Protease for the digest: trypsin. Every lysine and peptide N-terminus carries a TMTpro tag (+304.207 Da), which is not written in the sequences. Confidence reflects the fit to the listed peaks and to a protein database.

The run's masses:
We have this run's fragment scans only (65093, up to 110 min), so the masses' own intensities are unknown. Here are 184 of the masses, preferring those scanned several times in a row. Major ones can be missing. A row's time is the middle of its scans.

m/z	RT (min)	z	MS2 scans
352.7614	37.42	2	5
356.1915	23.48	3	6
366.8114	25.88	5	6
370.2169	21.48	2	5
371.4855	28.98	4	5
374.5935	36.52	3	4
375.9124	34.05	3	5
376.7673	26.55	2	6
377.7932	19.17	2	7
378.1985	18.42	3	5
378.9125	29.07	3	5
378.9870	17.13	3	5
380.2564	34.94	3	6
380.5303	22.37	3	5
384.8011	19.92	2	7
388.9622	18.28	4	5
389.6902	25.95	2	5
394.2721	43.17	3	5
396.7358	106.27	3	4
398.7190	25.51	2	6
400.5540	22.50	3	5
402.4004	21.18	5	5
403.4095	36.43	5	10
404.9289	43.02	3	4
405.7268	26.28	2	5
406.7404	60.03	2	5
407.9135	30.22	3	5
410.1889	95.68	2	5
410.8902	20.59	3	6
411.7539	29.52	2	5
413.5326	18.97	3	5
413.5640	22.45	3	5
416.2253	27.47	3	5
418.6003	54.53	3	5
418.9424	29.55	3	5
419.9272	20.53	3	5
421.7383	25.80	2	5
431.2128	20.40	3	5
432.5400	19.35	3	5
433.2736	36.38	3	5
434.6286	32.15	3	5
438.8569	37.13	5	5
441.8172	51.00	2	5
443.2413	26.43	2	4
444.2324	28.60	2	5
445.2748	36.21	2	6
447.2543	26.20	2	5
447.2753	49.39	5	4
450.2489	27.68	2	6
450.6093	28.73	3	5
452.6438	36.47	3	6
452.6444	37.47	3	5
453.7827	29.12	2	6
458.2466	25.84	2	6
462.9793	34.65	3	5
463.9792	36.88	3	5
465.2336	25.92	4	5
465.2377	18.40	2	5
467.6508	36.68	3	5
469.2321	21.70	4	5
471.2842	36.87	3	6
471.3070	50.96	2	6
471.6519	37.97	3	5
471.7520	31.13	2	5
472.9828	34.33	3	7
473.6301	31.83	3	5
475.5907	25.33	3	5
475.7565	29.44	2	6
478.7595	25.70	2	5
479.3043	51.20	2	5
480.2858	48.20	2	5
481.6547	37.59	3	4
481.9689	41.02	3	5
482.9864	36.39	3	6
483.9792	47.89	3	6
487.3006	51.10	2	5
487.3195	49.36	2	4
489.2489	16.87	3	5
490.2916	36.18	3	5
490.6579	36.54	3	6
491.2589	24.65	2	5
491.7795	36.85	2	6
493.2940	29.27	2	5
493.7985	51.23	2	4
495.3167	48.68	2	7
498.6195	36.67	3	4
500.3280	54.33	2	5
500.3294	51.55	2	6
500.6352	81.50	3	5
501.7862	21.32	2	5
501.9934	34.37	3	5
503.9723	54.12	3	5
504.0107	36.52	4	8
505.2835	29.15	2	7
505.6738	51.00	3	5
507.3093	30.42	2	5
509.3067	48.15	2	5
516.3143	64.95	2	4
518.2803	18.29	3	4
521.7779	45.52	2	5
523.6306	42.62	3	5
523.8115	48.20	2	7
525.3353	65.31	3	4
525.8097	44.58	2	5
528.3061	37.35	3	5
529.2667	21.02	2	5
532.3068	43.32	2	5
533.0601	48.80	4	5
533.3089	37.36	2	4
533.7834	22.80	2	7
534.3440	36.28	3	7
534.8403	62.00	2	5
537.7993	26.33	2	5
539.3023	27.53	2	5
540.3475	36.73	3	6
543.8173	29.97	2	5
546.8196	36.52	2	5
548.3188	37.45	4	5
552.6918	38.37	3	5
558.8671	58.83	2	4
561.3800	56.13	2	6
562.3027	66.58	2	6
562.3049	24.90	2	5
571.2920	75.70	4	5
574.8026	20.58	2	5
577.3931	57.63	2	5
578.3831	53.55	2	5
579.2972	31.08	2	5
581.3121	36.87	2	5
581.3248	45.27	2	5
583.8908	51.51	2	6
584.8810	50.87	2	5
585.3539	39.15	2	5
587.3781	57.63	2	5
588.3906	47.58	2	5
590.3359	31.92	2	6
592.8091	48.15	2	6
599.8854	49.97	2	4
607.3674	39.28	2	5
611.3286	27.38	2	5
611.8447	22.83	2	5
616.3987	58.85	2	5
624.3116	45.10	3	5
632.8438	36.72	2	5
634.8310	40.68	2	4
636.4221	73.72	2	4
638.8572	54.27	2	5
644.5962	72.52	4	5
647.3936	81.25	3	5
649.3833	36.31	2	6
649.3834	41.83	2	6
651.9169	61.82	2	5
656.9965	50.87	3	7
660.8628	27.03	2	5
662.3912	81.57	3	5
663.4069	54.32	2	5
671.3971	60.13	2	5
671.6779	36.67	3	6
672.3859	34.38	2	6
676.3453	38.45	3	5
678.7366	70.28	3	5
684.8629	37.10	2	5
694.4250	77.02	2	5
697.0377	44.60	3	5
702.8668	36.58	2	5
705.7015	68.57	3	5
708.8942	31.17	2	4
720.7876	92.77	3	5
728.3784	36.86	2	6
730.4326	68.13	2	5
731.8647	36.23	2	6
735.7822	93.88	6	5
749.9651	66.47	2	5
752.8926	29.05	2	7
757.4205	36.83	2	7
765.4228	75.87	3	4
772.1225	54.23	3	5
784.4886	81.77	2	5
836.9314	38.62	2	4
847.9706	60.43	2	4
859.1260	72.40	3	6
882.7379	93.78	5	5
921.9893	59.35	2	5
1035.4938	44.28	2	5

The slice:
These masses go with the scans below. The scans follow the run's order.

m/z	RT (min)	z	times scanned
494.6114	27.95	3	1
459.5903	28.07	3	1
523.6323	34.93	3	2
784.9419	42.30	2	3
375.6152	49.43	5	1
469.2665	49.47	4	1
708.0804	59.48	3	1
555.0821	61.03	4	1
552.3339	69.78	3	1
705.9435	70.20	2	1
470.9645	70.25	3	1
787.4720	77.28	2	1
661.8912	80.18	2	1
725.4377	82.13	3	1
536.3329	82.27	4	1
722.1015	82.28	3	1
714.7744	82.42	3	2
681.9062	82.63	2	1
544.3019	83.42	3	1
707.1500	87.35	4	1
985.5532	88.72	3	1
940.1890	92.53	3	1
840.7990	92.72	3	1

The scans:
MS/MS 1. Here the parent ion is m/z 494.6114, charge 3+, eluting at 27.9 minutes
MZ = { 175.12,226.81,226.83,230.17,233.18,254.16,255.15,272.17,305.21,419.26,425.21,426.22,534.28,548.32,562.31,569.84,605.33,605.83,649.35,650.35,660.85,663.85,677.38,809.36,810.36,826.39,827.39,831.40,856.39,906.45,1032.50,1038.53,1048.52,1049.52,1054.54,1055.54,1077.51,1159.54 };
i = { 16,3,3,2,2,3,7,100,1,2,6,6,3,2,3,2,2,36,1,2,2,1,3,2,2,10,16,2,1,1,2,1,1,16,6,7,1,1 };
ID: NDKEDPR 0.80
Explained peaks:
175.12 → y1 +R
272.17 → y2 +P
419.26 → b1 +N
534.28 → b2 +D
548.32 → b4++ +KE
605.83 → b5++ +D
254.16 → y2-H2O
255.15 → y2-NH3
677.38 → DKE internal
305.21 → whole tag

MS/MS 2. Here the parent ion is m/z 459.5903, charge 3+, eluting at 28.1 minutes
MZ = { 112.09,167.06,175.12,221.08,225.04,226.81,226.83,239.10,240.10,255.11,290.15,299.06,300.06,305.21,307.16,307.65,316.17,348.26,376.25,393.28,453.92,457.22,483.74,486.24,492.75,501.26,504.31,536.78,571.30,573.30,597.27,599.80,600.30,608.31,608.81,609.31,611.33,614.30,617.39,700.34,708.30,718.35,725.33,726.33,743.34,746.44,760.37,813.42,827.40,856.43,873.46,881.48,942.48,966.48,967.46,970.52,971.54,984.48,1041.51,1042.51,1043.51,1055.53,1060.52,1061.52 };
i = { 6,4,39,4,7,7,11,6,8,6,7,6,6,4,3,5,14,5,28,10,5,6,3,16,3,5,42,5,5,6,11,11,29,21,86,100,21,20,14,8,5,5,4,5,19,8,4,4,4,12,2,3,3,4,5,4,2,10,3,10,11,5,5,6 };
ID: AQLEQGRDR 0.99
Explained peaks:
175.12 → y1 +R
290.15 → y2 +D
316.17 → y5++ +QGR
760.37 → y6 +E
873.46 → y7 +L
501.26 → y8++ +Q
376.25 → b1 +A
504.31 → b2 +Q
617.39 → b3 +L
746.44 → b4 +E
486.24 → y4-NH3
614.30 → y5-NH3
307.16 → y5-H2O++
307.65 → y5-NH3++
743.34 → y6-NH3
856.43 → y7-NH3
984.48 → y8-NH3
492.75 → y8-NH3++
348.26 → a1
453.92 → p-NH3+++
457.22 → QGRD internal
112.09 → imm(R-NH3)
305.21 → whole tag

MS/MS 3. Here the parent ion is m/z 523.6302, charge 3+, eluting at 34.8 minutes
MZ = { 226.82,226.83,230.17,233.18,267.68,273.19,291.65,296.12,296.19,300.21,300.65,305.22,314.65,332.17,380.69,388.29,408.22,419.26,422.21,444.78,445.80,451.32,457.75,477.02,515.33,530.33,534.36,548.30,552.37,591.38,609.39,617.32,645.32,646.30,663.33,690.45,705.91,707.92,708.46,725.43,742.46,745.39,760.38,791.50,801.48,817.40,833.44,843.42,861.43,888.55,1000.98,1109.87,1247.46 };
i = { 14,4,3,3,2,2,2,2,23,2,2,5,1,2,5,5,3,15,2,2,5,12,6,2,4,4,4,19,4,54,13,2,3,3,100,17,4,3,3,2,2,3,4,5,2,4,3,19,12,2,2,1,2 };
ID: NEDPTVGTK 0.99
Explained peaks:
451.32 → y1 +K
552.37 → y2 +T
609.39 → y3 +G
708.46 → y4 +V
419.26 → b1 +N
548.30 → b2 +E
663.33 → b3 +D
760.38 → b4 +P
861.43 → b5 +T
534.36 → y2-H2O
267.68 → y2-H2O++
591.38 → y3-H2O
296.19 → y3-H2O++
690.45 → y4-H2O
791.50 → y5-H2O
888.55 → y6-H2O
444.78 → y6-H2O++
645.32 → b3-H2O
646.30 → b3-NH3
843.42 → b5-H2O
833.44 → a5
305.22 → whole tag

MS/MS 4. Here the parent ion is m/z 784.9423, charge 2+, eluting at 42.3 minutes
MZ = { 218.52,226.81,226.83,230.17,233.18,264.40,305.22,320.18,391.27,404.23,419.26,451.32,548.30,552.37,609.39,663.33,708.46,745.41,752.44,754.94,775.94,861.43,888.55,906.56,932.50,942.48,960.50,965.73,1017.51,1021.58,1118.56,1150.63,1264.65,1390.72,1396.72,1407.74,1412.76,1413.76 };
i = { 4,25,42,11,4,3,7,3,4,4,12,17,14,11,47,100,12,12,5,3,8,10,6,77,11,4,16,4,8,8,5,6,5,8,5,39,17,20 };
Same neutral mass as scan 3, in a different charge state, but 8 min later. Shared peaks include that scan's b1, b2, b3, b5, y1, y2, y3 and y4.
ID: NEDPTVGTK 0.99
Explained peaks:
451.32 → y1 +K
552.37 → y2 +T
609.39 → y3 +G
708.46 → y4 +V
906.56 → y6 +PT
1021.58 → y7 +D
1150.63 → y8 +E
419.26 → b1 +N
548.30 → b2 +E
663.33 → b3 +D
861.43 → b5 +PT
960.50 → b6 +V
1017.51 → b7 +G
1118.56 → b8 +T
888.55 → y6-H2O
942.48 → b6-H2O
932.50 → a6
775.94 → p-H2O++
305.22 → whole tag

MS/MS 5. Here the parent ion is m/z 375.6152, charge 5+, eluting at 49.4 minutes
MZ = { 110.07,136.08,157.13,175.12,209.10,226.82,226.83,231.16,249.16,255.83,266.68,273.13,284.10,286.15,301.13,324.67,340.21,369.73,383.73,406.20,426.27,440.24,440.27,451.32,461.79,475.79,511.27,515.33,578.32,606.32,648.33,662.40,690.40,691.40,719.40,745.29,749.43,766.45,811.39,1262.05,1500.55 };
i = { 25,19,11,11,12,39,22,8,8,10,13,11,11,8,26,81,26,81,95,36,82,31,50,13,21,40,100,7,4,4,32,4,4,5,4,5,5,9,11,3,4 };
ID: RAFSLAIYHAHQR 0.99
Explained peaks:
175.12 → y1 +R
440.24 → y3 +HQ
511.27 → y4 +A
648.33 → y5 +H
324.67 → y5++
811.39 → y6 +Y
406.20 → y6++
231.16 → b1++ +R
266.68 → b2++ +A
340.21 → b3++ +F
766.45 → b4 +S
383.73 → b4++
440.27 → b5++ +L
475.79 → b6++ +A
286.15 → y2-NH3
515.33 → b2-NH3
662.40 → b3-NH3
749.43 → b4-NH3
209.10 → HA internal
273.13 → YH-CO internal
301.13 → YH internal
110.07 → imm(H)
136.08 → imm(Y)

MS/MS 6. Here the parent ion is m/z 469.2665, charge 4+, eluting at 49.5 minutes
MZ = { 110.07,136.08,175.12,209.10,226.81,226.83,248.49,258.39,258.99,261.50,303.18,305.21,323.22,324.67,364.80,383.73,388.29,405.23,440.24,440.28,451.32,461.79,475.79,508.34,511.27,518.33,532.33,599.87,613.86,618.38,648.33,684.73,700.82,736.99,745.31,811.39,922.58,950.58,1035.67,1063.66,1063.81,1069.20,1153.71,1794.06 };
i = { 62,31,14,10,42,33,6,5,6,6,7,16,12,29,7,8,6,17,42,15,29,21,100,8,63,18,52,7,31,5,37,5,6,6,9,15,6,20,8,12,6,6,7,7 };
Same neutral mass as scan 5, at another charge and at about the same time. Shared peaks include scan 5's b5++, b6++, y1, y3, y4, y5, y5++ and y6.
ID: RAFSLAIYHAHQR 0.99
Explained peaks:
175.12 → y1 +R
303.18 → y2 +Q
440.24 → y3 +H
511.27 → y4 +A
648.33 → y5 +H
324.67 → y5++
811.39 → y6 +Y
383.73 → b4++
440.28 → b5++ +L
950.58 → b6 +A
475.79 → b6++
1063.66 → b7 +I
532.33 → b7++
613.86 → b8++ +Y
922.58 → a6
1035.67 → a7
209.10 → HA internal
110.07 → imm(H)
136.08 → imm(Y)
305.21 → whole tag

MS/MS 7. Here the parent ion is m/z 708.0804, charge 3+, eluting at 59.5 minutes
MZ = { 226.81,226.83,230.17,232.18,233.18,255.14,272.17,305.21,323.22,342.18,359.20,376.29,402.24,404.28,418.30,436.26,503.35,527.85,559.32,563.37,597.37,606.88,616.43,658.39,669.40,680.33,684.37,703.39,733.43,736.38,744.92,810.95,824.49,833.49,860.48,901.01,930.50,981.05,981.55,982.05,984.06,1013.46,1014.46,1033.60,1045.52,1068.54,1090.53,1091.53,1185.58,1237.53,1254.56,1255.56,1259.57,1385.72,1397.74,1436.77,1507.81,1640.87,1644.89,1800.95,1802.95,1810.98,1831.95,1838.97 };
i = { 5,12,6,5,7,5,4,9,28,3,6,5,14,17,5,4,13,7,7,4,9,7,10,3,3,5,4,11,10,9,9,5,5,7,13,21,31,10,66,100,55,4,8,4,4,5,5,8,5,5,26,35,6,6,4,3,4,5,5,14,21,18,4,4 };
ID: KGFLASPENPQGIR 0.90
Explained peaks:
684.37 → y6
1068.54 → y10
1385.72 → y13 +GFL
527.85 → b4++
563.37 → b5++ +A
606.88 → b6++ +S
305.21 → whole tag

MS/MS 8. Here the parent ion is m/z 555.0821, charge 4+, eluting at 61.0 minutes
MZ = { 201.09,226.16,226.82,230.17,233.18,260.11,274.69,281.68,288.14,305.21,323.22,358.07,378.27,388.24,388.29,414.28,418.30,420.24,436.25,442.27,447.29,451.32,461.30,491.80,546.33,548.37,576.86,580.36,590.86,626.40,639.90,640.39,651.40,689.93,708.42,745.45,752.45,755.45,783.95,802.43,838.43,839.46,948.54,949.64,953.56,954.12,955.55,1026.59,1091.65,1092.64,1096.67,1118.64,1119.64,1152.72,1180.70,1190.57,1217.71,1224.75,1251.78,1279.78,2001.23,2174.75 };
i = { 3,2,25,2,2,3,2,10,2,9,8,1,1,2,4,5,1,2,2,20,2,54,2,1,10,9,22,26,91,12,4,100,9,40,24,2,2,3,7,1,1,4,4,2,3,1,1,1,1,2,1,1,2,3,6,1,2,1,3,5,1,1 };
ID: HRLPLTSAVVMGAEK 0.99
Explained peaks:
451.32 → y1 +K
226.16 → y1++
580.36 → y2 +E
651.40 → y3 +A
708.42 → y4 +G
839.46 → y5 +M
420.24 → y5++
442.27 → b1 +H
461.30 → b5++
1180.70 → b8 +TSA
590.86 → b8++
1279.78 → b9 +V
640.39 → b9++
689.93 → b10++ +V
755.45 → b11++ +M
783.95 → b12++ +G
281.68 → y2-H2O++
1092.64 → b7-NH3
546.33 → b7-H2O++
414.28 → a1
1152.72 → a8
1251.78 → a9
201.09 → AE internal
260.11 → MGA internal
288.14 → VMG internal
305.21 → whole tag

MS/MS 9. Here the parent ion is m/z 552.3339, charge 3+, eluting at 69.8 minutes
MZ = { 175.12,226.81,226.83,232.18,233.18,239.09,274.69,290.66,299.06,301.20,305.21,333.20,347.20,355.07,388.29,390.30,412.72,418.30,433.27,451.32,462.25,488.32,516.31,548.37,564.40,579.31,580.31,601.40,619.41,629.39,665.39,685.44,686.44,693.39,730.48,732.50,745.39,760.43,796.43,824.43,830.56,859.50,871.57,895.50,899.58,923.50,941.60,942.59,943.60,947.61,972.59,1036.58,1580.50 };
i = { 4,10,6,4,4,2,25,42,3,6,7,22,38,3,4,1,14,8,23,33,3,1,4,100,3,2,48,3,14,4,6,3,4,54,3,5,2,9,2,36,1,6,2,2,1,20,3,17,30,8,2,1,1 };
ID: QM(+15.99)IMVLAPK 0.99
Explained peaks:
451.32 → y1 +K
548.37 → y2 +P
274.69 → y2++
619.41 → y3 +A
732.50 → y4 +L
433.27 → b1 +Q
580.31 → b2 +M(+15.99)
693.39 → b3 +I
824.43 → b4 +M
923.50 → b5 +V
1036.58 → b6 +L
601.40 → y3-H2O
516.31 → b2-CH4SO
629.39 → b3-CH4SO
760.43 → b4-CH4SO
859.50 → b5-CH4SO
972.59 → b6-CH4SO
665.39 → a3
796.43 → a4
895.50 → a5
305.21 → whole tag

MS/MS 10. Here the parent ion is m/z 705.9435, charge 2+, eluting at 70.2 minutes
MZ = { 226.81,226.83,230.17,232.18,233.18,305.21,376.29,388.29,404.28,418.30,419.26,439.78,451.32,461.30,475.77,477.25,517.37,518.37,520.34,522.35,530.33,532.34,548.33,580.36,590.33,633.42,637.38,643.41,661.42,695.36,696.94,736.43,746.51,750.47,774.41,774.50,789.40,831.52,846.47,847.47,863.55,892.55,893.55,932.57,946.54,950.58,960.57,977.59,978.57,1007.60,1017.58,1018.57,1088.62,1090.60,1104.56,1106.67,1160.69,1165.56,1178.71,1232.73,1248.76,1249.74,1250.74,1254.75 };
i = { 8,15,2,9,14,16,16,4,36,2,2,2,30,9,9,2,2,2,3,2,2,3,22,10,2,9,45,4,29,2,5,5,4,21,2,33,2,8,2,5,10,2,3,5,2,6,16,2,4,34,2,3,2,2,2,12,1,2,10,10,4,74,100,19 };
ID: VGSLLGEK 0.99
Explained peaks:
451.32 → y1 +K
580.36 → y2 +E
637.38 → y3 +G
750.47 → y4 +L
863.55 → y5 +L
950.58 → y6 +S
1007.60 → y7 +G
404.28 → b1 +V
461.30 → b2 +G
548.33 → b3 +S
661.42 → b4 +L
774.50 → b5 +L
831.52 → b6 +G
960.57 → b7 +E
932.57 → y6-H2O
530.33 → b3-H2O
643.41 → b4-H2O
376.29 → a1
520.34 → a3
633.42 → a4
746.51 → a5
696.94 → p-H2O++
305.21 → whole tag

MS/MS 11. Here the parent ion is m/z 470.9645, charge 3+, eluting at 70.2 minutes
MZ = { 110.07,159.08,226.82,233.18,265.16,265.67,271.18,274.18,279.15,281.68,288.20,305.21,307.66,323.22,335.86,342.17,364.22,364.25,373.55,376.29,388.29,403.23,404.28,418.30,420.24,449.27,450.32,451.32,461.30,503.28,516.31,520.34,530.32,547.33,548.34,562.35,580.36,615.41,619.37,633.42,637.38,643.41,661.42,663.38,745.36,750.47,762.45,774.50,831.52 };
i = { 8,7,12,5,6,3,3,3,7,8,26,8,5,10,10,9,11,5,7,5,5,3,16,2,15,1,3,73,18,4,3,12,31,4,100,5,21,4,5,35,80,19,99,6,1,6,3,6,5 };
Same neutral mass as scan 10, in a different charge state and at about the same time. Recurring here: that scan's b3, b4, b5, b6, y1, y2, y3 and y4.
ID: VGSLLGEK 0.99
Explained peaks:
451.32 → y1 +K
580.36 → y2 +E
637.38 → y3 +G
750.47 → y4 +L
404.28 → b1 +V
461.30 → b2 +G
548.34 → b3 +S
661.42 → b4 +L
774.50 → b5 +L
831.52 → b6 +G
562.35 → y2-H2O
281.68 → y2-H2O++
619.37 → y3-H2O
530.32 → b3-H2O
643.41 → b4-H2O
376.29 → a1
520.34 → a3
633.42 → a4
305.21 → whole tag

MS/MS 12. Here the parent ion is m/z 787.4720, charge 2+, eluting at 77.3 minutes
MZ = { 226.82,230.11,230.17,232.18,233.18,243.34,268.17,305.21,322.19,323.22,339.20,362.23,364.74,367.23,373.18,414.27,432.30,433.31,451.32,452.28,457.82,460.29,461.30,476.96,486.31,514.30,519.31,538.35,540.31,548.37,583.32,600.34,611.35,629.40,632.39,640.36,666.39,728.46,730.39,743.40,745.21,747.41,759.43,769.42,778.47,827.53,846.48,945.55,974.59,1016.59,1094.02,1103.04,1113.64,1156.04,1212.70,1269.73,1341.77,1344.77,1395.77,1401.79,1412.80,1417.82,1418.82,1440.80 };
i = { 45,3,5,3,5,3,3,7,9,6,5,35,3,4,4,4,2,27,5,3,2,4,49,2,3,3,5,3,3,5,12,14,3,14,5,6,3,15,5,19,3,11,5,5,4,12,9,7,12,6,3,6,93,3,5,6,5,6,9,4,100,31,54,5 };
ID: GVPAVVFPIQSR 0.99
Explained peaks:
600.34 → y5
747.41 → y6 +F
846.48 → y7 +V
945.55 → y8 +V
1016.59 → y9 +A
1113.64 → y10 +P
1212.70 → y11 +V
362.23 → b1 +G
461.30 → b2 +V
629.40 → b4 +PA
728.46 → b5 +V
827.53 → b6 +V
974.59 → b7 +F
373.18 → y3-NH3
583.32 → y5-NH3
730.39 → y6-NH3
433.31 → a2
778.47 → p-H2O++
268.17 → VPA internal
339.20 → PIQ internal
367.23 → VPAV internal
514.30 → PAVVF internal
611.35 → PAVVFP internal
305.21 → whole tag

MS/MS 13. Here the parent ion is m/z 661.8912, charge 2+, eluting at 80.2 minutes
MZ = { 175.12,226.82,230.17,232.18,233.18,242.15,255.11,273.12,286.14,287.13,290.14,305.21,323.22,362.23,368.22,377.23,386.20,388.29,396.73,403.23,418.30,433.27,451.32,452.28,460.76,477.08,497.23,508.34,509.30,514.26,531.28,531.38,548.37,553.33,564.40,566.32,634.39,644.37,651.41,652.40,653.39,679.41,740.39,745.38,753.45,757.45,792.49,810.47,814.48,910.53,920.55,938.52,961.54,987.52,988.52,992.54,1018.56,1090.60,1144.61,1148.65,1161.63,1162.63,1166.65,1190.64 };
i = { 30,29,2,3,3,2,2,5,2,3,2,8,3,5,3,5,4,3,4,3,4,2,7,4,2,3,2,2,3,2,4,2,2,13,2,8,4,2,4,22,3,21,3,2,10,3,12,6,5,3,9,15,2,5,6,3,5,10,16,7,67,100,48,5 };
ID: GFGLLQLDR 0.99
Explained peaks:
175.12 → y1 +R
290.14 → y2 +D
403.23 → y3 +L
531.28 → y4 +Q
644.37 → y5 +L
757.45 → y6 +L
814.48 → y7 +G
961.54 → y8 +F
362.23 → b1 +G
509.30 → b2 +F
566.32 → b3 +G
679.41 → b4 +L
792.49 → b5 +L
920.55 → b6 +Q
1148.65 → b8 +LD
273.12 → y2-NH3
386.20 → y3-NH3
514.26 → y4-NH3
651.41 → a4
305.21 → whole tag

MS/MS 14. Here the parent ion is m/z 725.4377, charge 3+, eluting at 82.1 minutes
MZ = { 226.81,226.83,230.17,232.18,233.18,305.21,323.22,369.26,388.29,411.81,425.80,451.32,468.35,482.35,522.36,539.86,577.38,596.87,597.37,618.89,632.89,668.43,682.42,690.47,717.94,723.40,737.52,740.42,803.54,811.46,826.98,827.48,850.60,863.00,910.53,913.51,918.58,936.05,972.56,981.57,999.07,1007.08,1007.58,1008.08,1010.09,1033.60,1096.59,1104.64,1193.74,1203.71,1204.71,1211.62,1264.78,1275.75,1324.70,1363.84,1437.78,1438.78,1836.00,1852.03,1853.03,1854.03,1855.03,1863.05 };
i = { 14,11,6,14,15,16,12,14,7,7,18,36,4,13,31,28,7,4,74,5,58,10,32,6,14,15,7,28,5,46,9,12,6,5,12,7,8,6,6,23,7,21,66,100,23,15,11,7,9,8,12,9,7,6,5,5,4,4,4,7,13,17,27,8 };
ID: KLIDDAVAW(+31.99)AK 0.90
Explained peaks:
451.32 → y1 +K
522.36 → y2 +A
740.42 → y3 +W(+31.99)
811.46 → y4 +A
910.53 → y5 +V
981.57 → y6 +A
1096.59 → y7 +D
1211.62 → y8 +D
1324.70 → y9 +I
1437.78 → y10 +L
737.52 → b1 +K
369.26 → b1++
850.60 → b2 +L
425.80 → b2++
482.35 → b3++ +I
539.86 → b4++ +D
1193.74 → b5 +D
597.37 → b5++
1264.78 → b6 +A
632.89 → b6++
1363.84 → b7 +V
682.42 → b7++
717.94 → b8++ +A
826.98 → b9++ +W(+31.99)
723.40 → y3-NH3
305.21 → whole tag
827.48 → b9++ isotope
1438.78 → y10 isotope

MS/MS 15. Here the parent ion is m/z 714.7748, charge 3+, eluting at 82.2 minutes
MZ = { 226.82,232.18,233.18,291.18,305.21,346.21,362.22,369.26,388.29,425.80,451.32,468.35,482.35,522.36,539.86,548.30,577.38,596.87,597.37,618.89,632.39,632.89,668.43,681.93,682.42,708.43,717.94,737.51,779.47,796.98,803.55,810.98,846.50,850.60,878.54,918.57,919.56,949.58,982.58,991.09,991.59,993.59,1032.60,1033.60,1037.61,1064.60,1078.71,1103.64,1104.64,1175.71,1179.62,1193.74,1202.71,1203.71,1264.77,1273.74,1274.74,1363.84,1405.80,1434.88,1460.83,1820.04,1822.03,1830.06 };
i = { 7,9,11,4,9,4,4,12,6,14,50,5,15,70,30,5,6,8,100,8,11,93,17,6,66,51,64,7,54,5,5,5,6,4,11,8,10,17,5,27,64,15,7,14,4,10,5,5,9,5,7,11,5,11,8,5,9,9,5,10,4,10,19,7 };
Compared with scan 14, this peptide measures about 31.99 Da lighter. Shared peaks include that scan's b5++, b6, b6++, b7, b7++, b8++, y1 and y2. Moved by the same mass, divided by the ion's charge: that scan's b9++ to 810.98, y3 to 708.43, y4 to 779.47, y5 to 878.54, y6 to 949.58.
ID: KLIDDAVAWAK 0.99
Explained peaks:
451.32 → y1 +K
522.36 → y2 +A
708.43 → y3 +W
779.47 → y4 +A
878.54 → y5 +V
949.58 → y6 +A
1064.60 → y7 +D
1179.62 → y8 +D
1405.80 → y10 +LI
737.51 → b1 +K
369.26 → b1++
850.60 → b2 +L
425.80 → b2++
482.35 → b3++ +I
1078.71 → b4 +D
539.86 → b4++
1193.74 → b5 +D
597.37 → b5++
1264.77 → b6 +A
632.89 → b6++
1363.84 → b7 +V
682.42 → b7++
1434.88 → b8 +A
717.94 → b8++
810.98 → b9++ +W
846.50 → b10++ +A
346.21 → y3-NH3++
305.21 → whole tag

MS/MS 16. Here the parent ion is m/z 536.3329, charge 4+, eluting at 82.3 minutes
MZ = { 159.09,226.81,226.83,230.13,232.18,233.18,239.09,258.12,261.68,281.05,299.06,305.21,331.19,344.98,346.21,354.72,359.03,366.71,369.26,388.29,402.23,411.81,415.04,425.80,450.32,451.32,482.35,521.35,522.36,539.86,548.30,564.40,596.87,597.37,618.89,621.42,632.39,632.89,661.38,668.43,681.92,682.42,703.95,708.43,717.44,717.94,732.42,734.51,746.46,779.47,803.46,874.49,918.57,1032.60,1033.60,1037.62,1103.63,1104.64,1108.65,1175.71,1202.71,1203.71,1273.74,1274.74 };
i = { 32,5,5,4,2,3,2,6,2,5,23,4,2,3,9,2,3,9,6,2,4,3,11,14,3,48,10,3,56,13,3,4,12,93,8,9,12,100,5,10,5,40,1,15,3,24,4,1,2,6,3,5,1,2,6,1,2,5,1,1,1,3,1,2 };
Same neutral mass as scan 15, in a different charge state and at about the same time. The peaks in common include scan 15's b5++, b6++, b7++, b8++, y1, y2, y3 and y4.
ID: KLIDDAVAWAK 0.99
Explained peaks:
451.32 → y1 +K
522.36 → y2 +A
261.68 → y2++
708.43 → y3 +W
354.72 → y3++
779.47 → y4 +A
369.26 → b1++ +K
425.80 → b2++ +L
482.35 → b3++ +I
539.86 → b4++ +D
597.37 → b5++ +D
632.89 → b6++ +A
682.42 → b7++ +V
717.94 → b8++ +A
346.21 → y3-NH3++
230.13 → AW-CO internal
258.12 → AW internal
159.09 → imm(W)
305.21 → whole tag

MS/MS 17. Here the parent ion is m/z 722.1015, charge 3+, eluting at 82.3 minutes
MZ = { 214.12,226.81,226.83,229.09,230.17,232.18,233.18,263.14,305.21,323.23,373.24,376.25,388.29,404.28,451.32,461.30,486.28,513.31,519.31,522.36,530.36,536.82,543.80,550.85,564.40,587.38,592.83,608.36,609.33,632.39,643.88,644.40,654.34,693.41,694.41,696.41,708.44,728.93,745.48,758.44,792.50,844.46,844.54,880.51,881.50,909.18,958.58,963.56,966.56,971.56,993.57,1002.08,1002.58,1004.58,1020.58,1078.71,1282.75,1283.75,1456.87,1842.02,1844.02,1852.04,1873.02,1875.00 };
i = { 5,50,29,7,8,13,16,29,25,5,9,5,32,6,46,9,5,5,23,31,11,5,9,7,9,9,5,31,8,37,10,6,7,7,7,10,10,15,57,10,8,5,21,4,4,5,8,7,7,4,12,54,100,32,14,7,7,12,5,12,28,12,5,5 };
Compared with scan 15, the neutral mass is about 21.98 Da heavier. Shared peaks include scan 15's b4, y1, y2 and y3. Moved by the same mass, divided by the ion's charge: scan 15's b5++ to 608.36, b6++ to 643.88, b7++ to 693.41, b8 to 1456.87, b8++ to 728.93.
ID: KLIDDAVAWAK with a sodium ion in place of a proton (+21.982 Da) (unlocalised) 0.90
Explained peaks:
451.32 → y1 +K
522.36 → y2 +A
708.44 → y3 +W
543.80 → y7++
1078.71 → b4
608.36 → b5++ +D(+21.98)
643.88 → b6++ +A
693.41 → b7++ +V
1456.87 → b8 +A
728.93 → b8++
305.21 → whole tag

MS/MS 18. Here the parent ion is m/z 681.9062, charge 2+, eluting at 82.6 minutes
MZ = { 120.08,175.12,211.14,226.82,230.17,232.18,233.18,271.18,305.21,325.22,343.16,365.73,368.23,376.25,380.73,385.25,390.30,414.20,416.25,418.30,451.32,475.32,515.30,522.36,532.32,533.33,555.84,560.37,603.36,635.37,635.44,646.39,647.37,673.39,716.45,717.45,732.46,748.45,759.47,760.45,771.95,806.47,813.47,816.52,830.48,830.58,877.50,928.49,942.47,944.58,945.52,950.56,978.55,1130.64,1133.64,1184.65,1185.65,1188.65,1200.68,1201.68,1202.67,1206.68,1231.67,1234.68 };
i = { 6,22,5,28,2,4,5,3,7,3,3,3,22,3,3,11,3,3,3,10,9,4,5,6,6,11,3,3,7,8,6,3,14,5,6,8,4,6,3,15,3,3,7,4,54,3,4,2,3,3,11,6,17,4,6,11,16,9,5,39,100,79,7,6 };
ID: LDNLAFPLR 0.99
Explained peaks:
175.12 → y1 +R
385.25 → y3 +PL
532.32 → y4 +F
603.36 → y5 +A
716.45 → y6 +L
830.48 → y7 +N
945.52 → y8 +D
418.30 → b1 +L
647.37 → b3 +DN
760.45 → b4 +L
978.55 → b6 +AF
271.18 → y2-NH3
368.23 → y3-NH3
515.30 → y4-NH3
928.49 → y8-NH3
390.30 → a1
732.46 → a4
950.56 → a6
673.39 → p-NH3++
343.16 → DNL internal
414.20 → DNLA internal
120.08 → imm(F)
305.21 → whole tag

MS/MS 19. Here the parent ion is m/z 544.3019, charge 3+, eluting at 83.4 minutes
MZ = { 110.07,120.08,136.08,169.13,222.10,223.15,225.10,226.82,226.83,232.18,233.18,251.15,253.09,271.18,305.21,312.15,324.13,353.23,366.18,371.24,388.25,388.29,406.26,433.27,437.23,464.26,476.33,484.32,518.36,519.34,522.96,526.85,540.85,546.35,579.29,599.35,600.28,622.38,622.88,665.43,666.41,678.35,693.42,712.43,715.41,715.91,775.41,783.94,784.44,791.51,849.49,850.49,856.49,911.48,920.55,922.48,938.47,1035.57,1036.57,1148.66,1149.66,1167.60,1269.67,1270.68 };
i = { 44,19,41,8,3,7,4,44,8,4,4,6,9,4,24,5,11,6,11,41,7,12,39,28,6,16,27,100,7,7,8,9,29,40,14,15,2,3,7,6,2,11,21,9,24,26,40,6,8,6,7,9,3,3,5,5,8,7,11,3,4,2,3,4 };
ID: QLFYPVDFAAR 0.99
Explained peaks:
464.26 → y4
579.29 → y5 +D
678.35 → y6 +V
775.41 → y7 +P
938.47 → y8 +Y
433.27 → b1 +Q
546.35 → b2 +L
693.42 → b3 +F
856.49 → b4 +Y
518.36 → a2
665.43 → a3
312.15 → PVD internal
120.08 → imm(F)
136.08 → imm(Y)
305.21 → whole tag
Probably co-isolated: TIKEYADHIWHIDPVRL (5+, m/z 543.71): y4 484.32, b2 519.34, y5 599.35, y6 712.43, y7 849.49, y8 1035.57, y9 1148.66

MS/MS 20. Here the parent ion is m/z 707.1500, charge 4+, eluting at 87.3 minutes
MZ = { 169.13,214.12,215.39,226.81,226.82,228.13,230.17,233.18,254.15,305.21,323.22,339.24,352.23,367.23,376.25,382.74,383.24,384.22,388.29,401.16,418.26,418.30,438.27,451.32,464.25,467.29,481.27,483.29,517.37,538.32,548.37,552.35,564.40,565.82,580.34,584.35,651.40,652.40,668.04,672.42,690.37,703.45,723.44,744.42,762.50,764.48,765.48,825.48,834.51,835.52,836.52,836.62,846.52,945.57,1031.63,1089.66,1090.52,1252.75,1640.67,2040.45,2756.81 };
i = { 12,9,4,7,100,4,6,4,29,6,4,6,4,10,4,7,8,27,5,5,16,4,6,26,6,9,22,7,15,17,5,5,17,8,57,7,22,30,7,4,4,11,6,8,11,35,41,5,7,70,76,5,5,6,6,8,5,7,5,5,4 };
ID: no confident match

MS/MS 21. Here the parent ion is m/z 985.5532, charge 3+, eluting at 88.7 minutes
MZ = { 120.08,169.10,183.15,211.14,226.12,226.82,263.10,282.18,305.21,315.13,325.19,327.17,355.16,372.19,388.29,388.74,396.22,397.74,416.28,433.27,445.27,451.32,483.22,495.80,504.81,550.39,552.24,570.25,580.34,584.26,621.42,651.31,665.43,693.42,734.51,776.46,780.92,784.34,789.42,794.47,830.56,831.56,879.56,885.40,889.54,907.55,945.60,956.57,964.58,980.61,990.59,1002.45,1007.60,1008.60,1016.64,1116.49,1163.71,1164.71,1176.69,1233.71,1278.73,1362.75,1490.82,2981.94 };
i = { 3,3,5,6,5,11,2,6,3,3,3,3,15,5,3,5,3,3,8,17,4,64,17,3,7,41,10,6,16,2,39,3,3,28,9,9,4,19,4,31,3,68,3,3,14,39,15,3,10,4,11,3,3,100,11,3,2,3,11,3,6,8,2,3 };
ID: QFLTLTPAGEQSVDFANPLAVK 0.99
Explained peaks:
451.32 → y1 +K
550.39 → y2 +V
621.42 → y3 +A
734.51 → y4 +L
831.56 → y5 +P
416.28 → y5++
945.60 → y6 +N
1016.64 → y7 +A
1163.71 → y8 +F
1278.73 → y9 +D
433.27 → b1 +Q
580.34 → b2 +F
693.42 → b3 +L
794.47 → b4 +T
907.55 → b5 +L
1008.60 → b6 +T
1176.69 → b8 +PA
1233.71 → b9 +G
1362.75 → b10 +E
1490.82 → b11 +Q
776.46 → b4-H2O
889.54 → b5-H2O
990.59 → b6-H2O
665.43 → a3
879.56 → a5
980.61 → a6
169.10 → PA internal
183.15 → PL-CO internal
211.14 → PL internal
226.12 → PAG internal
263.10 → DF internal
282.18 → PLA internal
315.13 → GEQ internal
325.19 → NPL internal
327.17 → TPAG internal
355.16 → PAGE internal
396.22 → ANPL internal
483.22 → PAGEQ internal
570.25 → PAGEQS internal
120.08 → imm(F)
305.21 → whole tag
1164.71 → y8 isotope

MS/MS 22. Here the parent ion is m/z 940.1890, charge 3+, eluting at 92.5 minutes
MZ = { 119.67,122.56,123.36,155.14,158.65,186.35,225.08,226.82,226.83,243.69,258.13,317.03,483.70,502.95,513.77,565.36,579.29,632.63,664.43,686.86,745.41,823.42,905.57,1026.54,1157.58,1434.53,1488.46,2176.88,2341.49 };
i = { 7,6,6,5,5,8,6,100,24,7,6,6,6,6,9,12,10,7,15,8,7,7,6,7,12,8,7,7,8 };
ID: ELTYTGGMITAAEALSAGLVNK 0.60
Explained peaks:
565.36 → y2 +NK
664.43 → y3 +V
905.57 → y6 +AGL
1026.54 → b7
1157.58 → b8 +M

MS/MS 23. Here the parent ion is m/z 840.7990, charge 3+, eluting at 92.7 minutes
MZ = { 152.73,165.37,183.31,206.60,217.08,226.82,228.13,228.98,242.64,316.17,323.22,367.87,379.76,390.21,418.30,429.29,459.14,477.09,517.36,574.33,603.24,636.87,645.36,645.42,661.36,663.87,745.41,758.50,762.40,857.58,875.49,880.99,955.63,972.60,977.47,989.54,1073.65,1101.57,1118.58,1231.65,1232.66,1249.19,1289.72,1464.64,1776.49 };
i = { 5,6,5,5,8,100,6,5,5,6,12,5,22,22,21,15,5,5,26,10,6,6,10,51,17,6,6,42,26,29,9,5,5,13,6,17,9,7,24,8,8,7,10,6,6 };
ID: IVQLVDTDTIENLTSALSQR 0.99
Explained peaks:
390.21 → y3 +SQR
574.33 → y5 +AL
661.36 → y6 +S
762.40 → y7 +T
875.49 → y8 +L
989.54 → y9 +N
1118.58 → y10 +E
1231.65 → y11 +I
418.30 → b1 +I
517.36 → b2 +V
645.42 → b3 +Q
758.50 → b4 +L
857.58 → b5 +V
972.60 → b6 +D
1073.65 → b7 +T
1289.72 → b9 +DT
1101.57 → y10-NH3
217.08 → DT internal
228.13 → VQ internal
1232.66 → y11 isotope

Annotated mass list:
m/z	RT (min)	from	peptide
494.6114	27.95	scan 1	NDKEDPR (uncertain)
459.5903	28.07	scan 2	AQLEQGRDR
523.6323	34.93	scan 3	NEDPTVGTK
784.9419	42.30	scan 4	NEDPTVGTK
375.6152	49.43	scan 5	RAFSLAIYHAHQR
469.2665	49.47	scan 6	RAFSLAIYHAHQR
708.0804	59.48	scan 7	KGFLASPENPQGIR
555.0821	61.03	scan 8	HRLPLTSAVVMGAEK
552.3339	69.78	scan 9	QM(+15.99)IMVLAPK
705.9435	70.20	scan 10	VGSLLGEK
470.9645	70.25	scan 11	VGSLLGEK
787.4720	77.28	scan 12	GVPAVVFPIQSR
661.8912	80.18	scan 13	GFGLLQLDR
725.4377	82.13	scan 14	KLIDDAVAW(+31.99)AK
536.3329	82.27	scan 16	KLIDDAVAWAK
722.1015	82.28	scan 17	KLIDDAVAWAK, carrying a sodium ion in place of a proton (+21.982 Da) at an undetermined site
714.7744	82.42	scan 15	KLIDDAVAWAK
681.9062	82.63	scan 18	LDNLAFPLR
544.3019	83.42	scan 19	QLFYPVDFAAR
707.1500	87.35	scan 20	unknown
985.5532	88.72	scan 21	QFLTLTPAGEQSVDFANPLAVK
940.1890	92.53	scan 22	ELTYTGGMITAAEALSAGLVNK (uncertain)
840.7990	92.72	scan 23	IVQLVDTDTIENLTSALSQR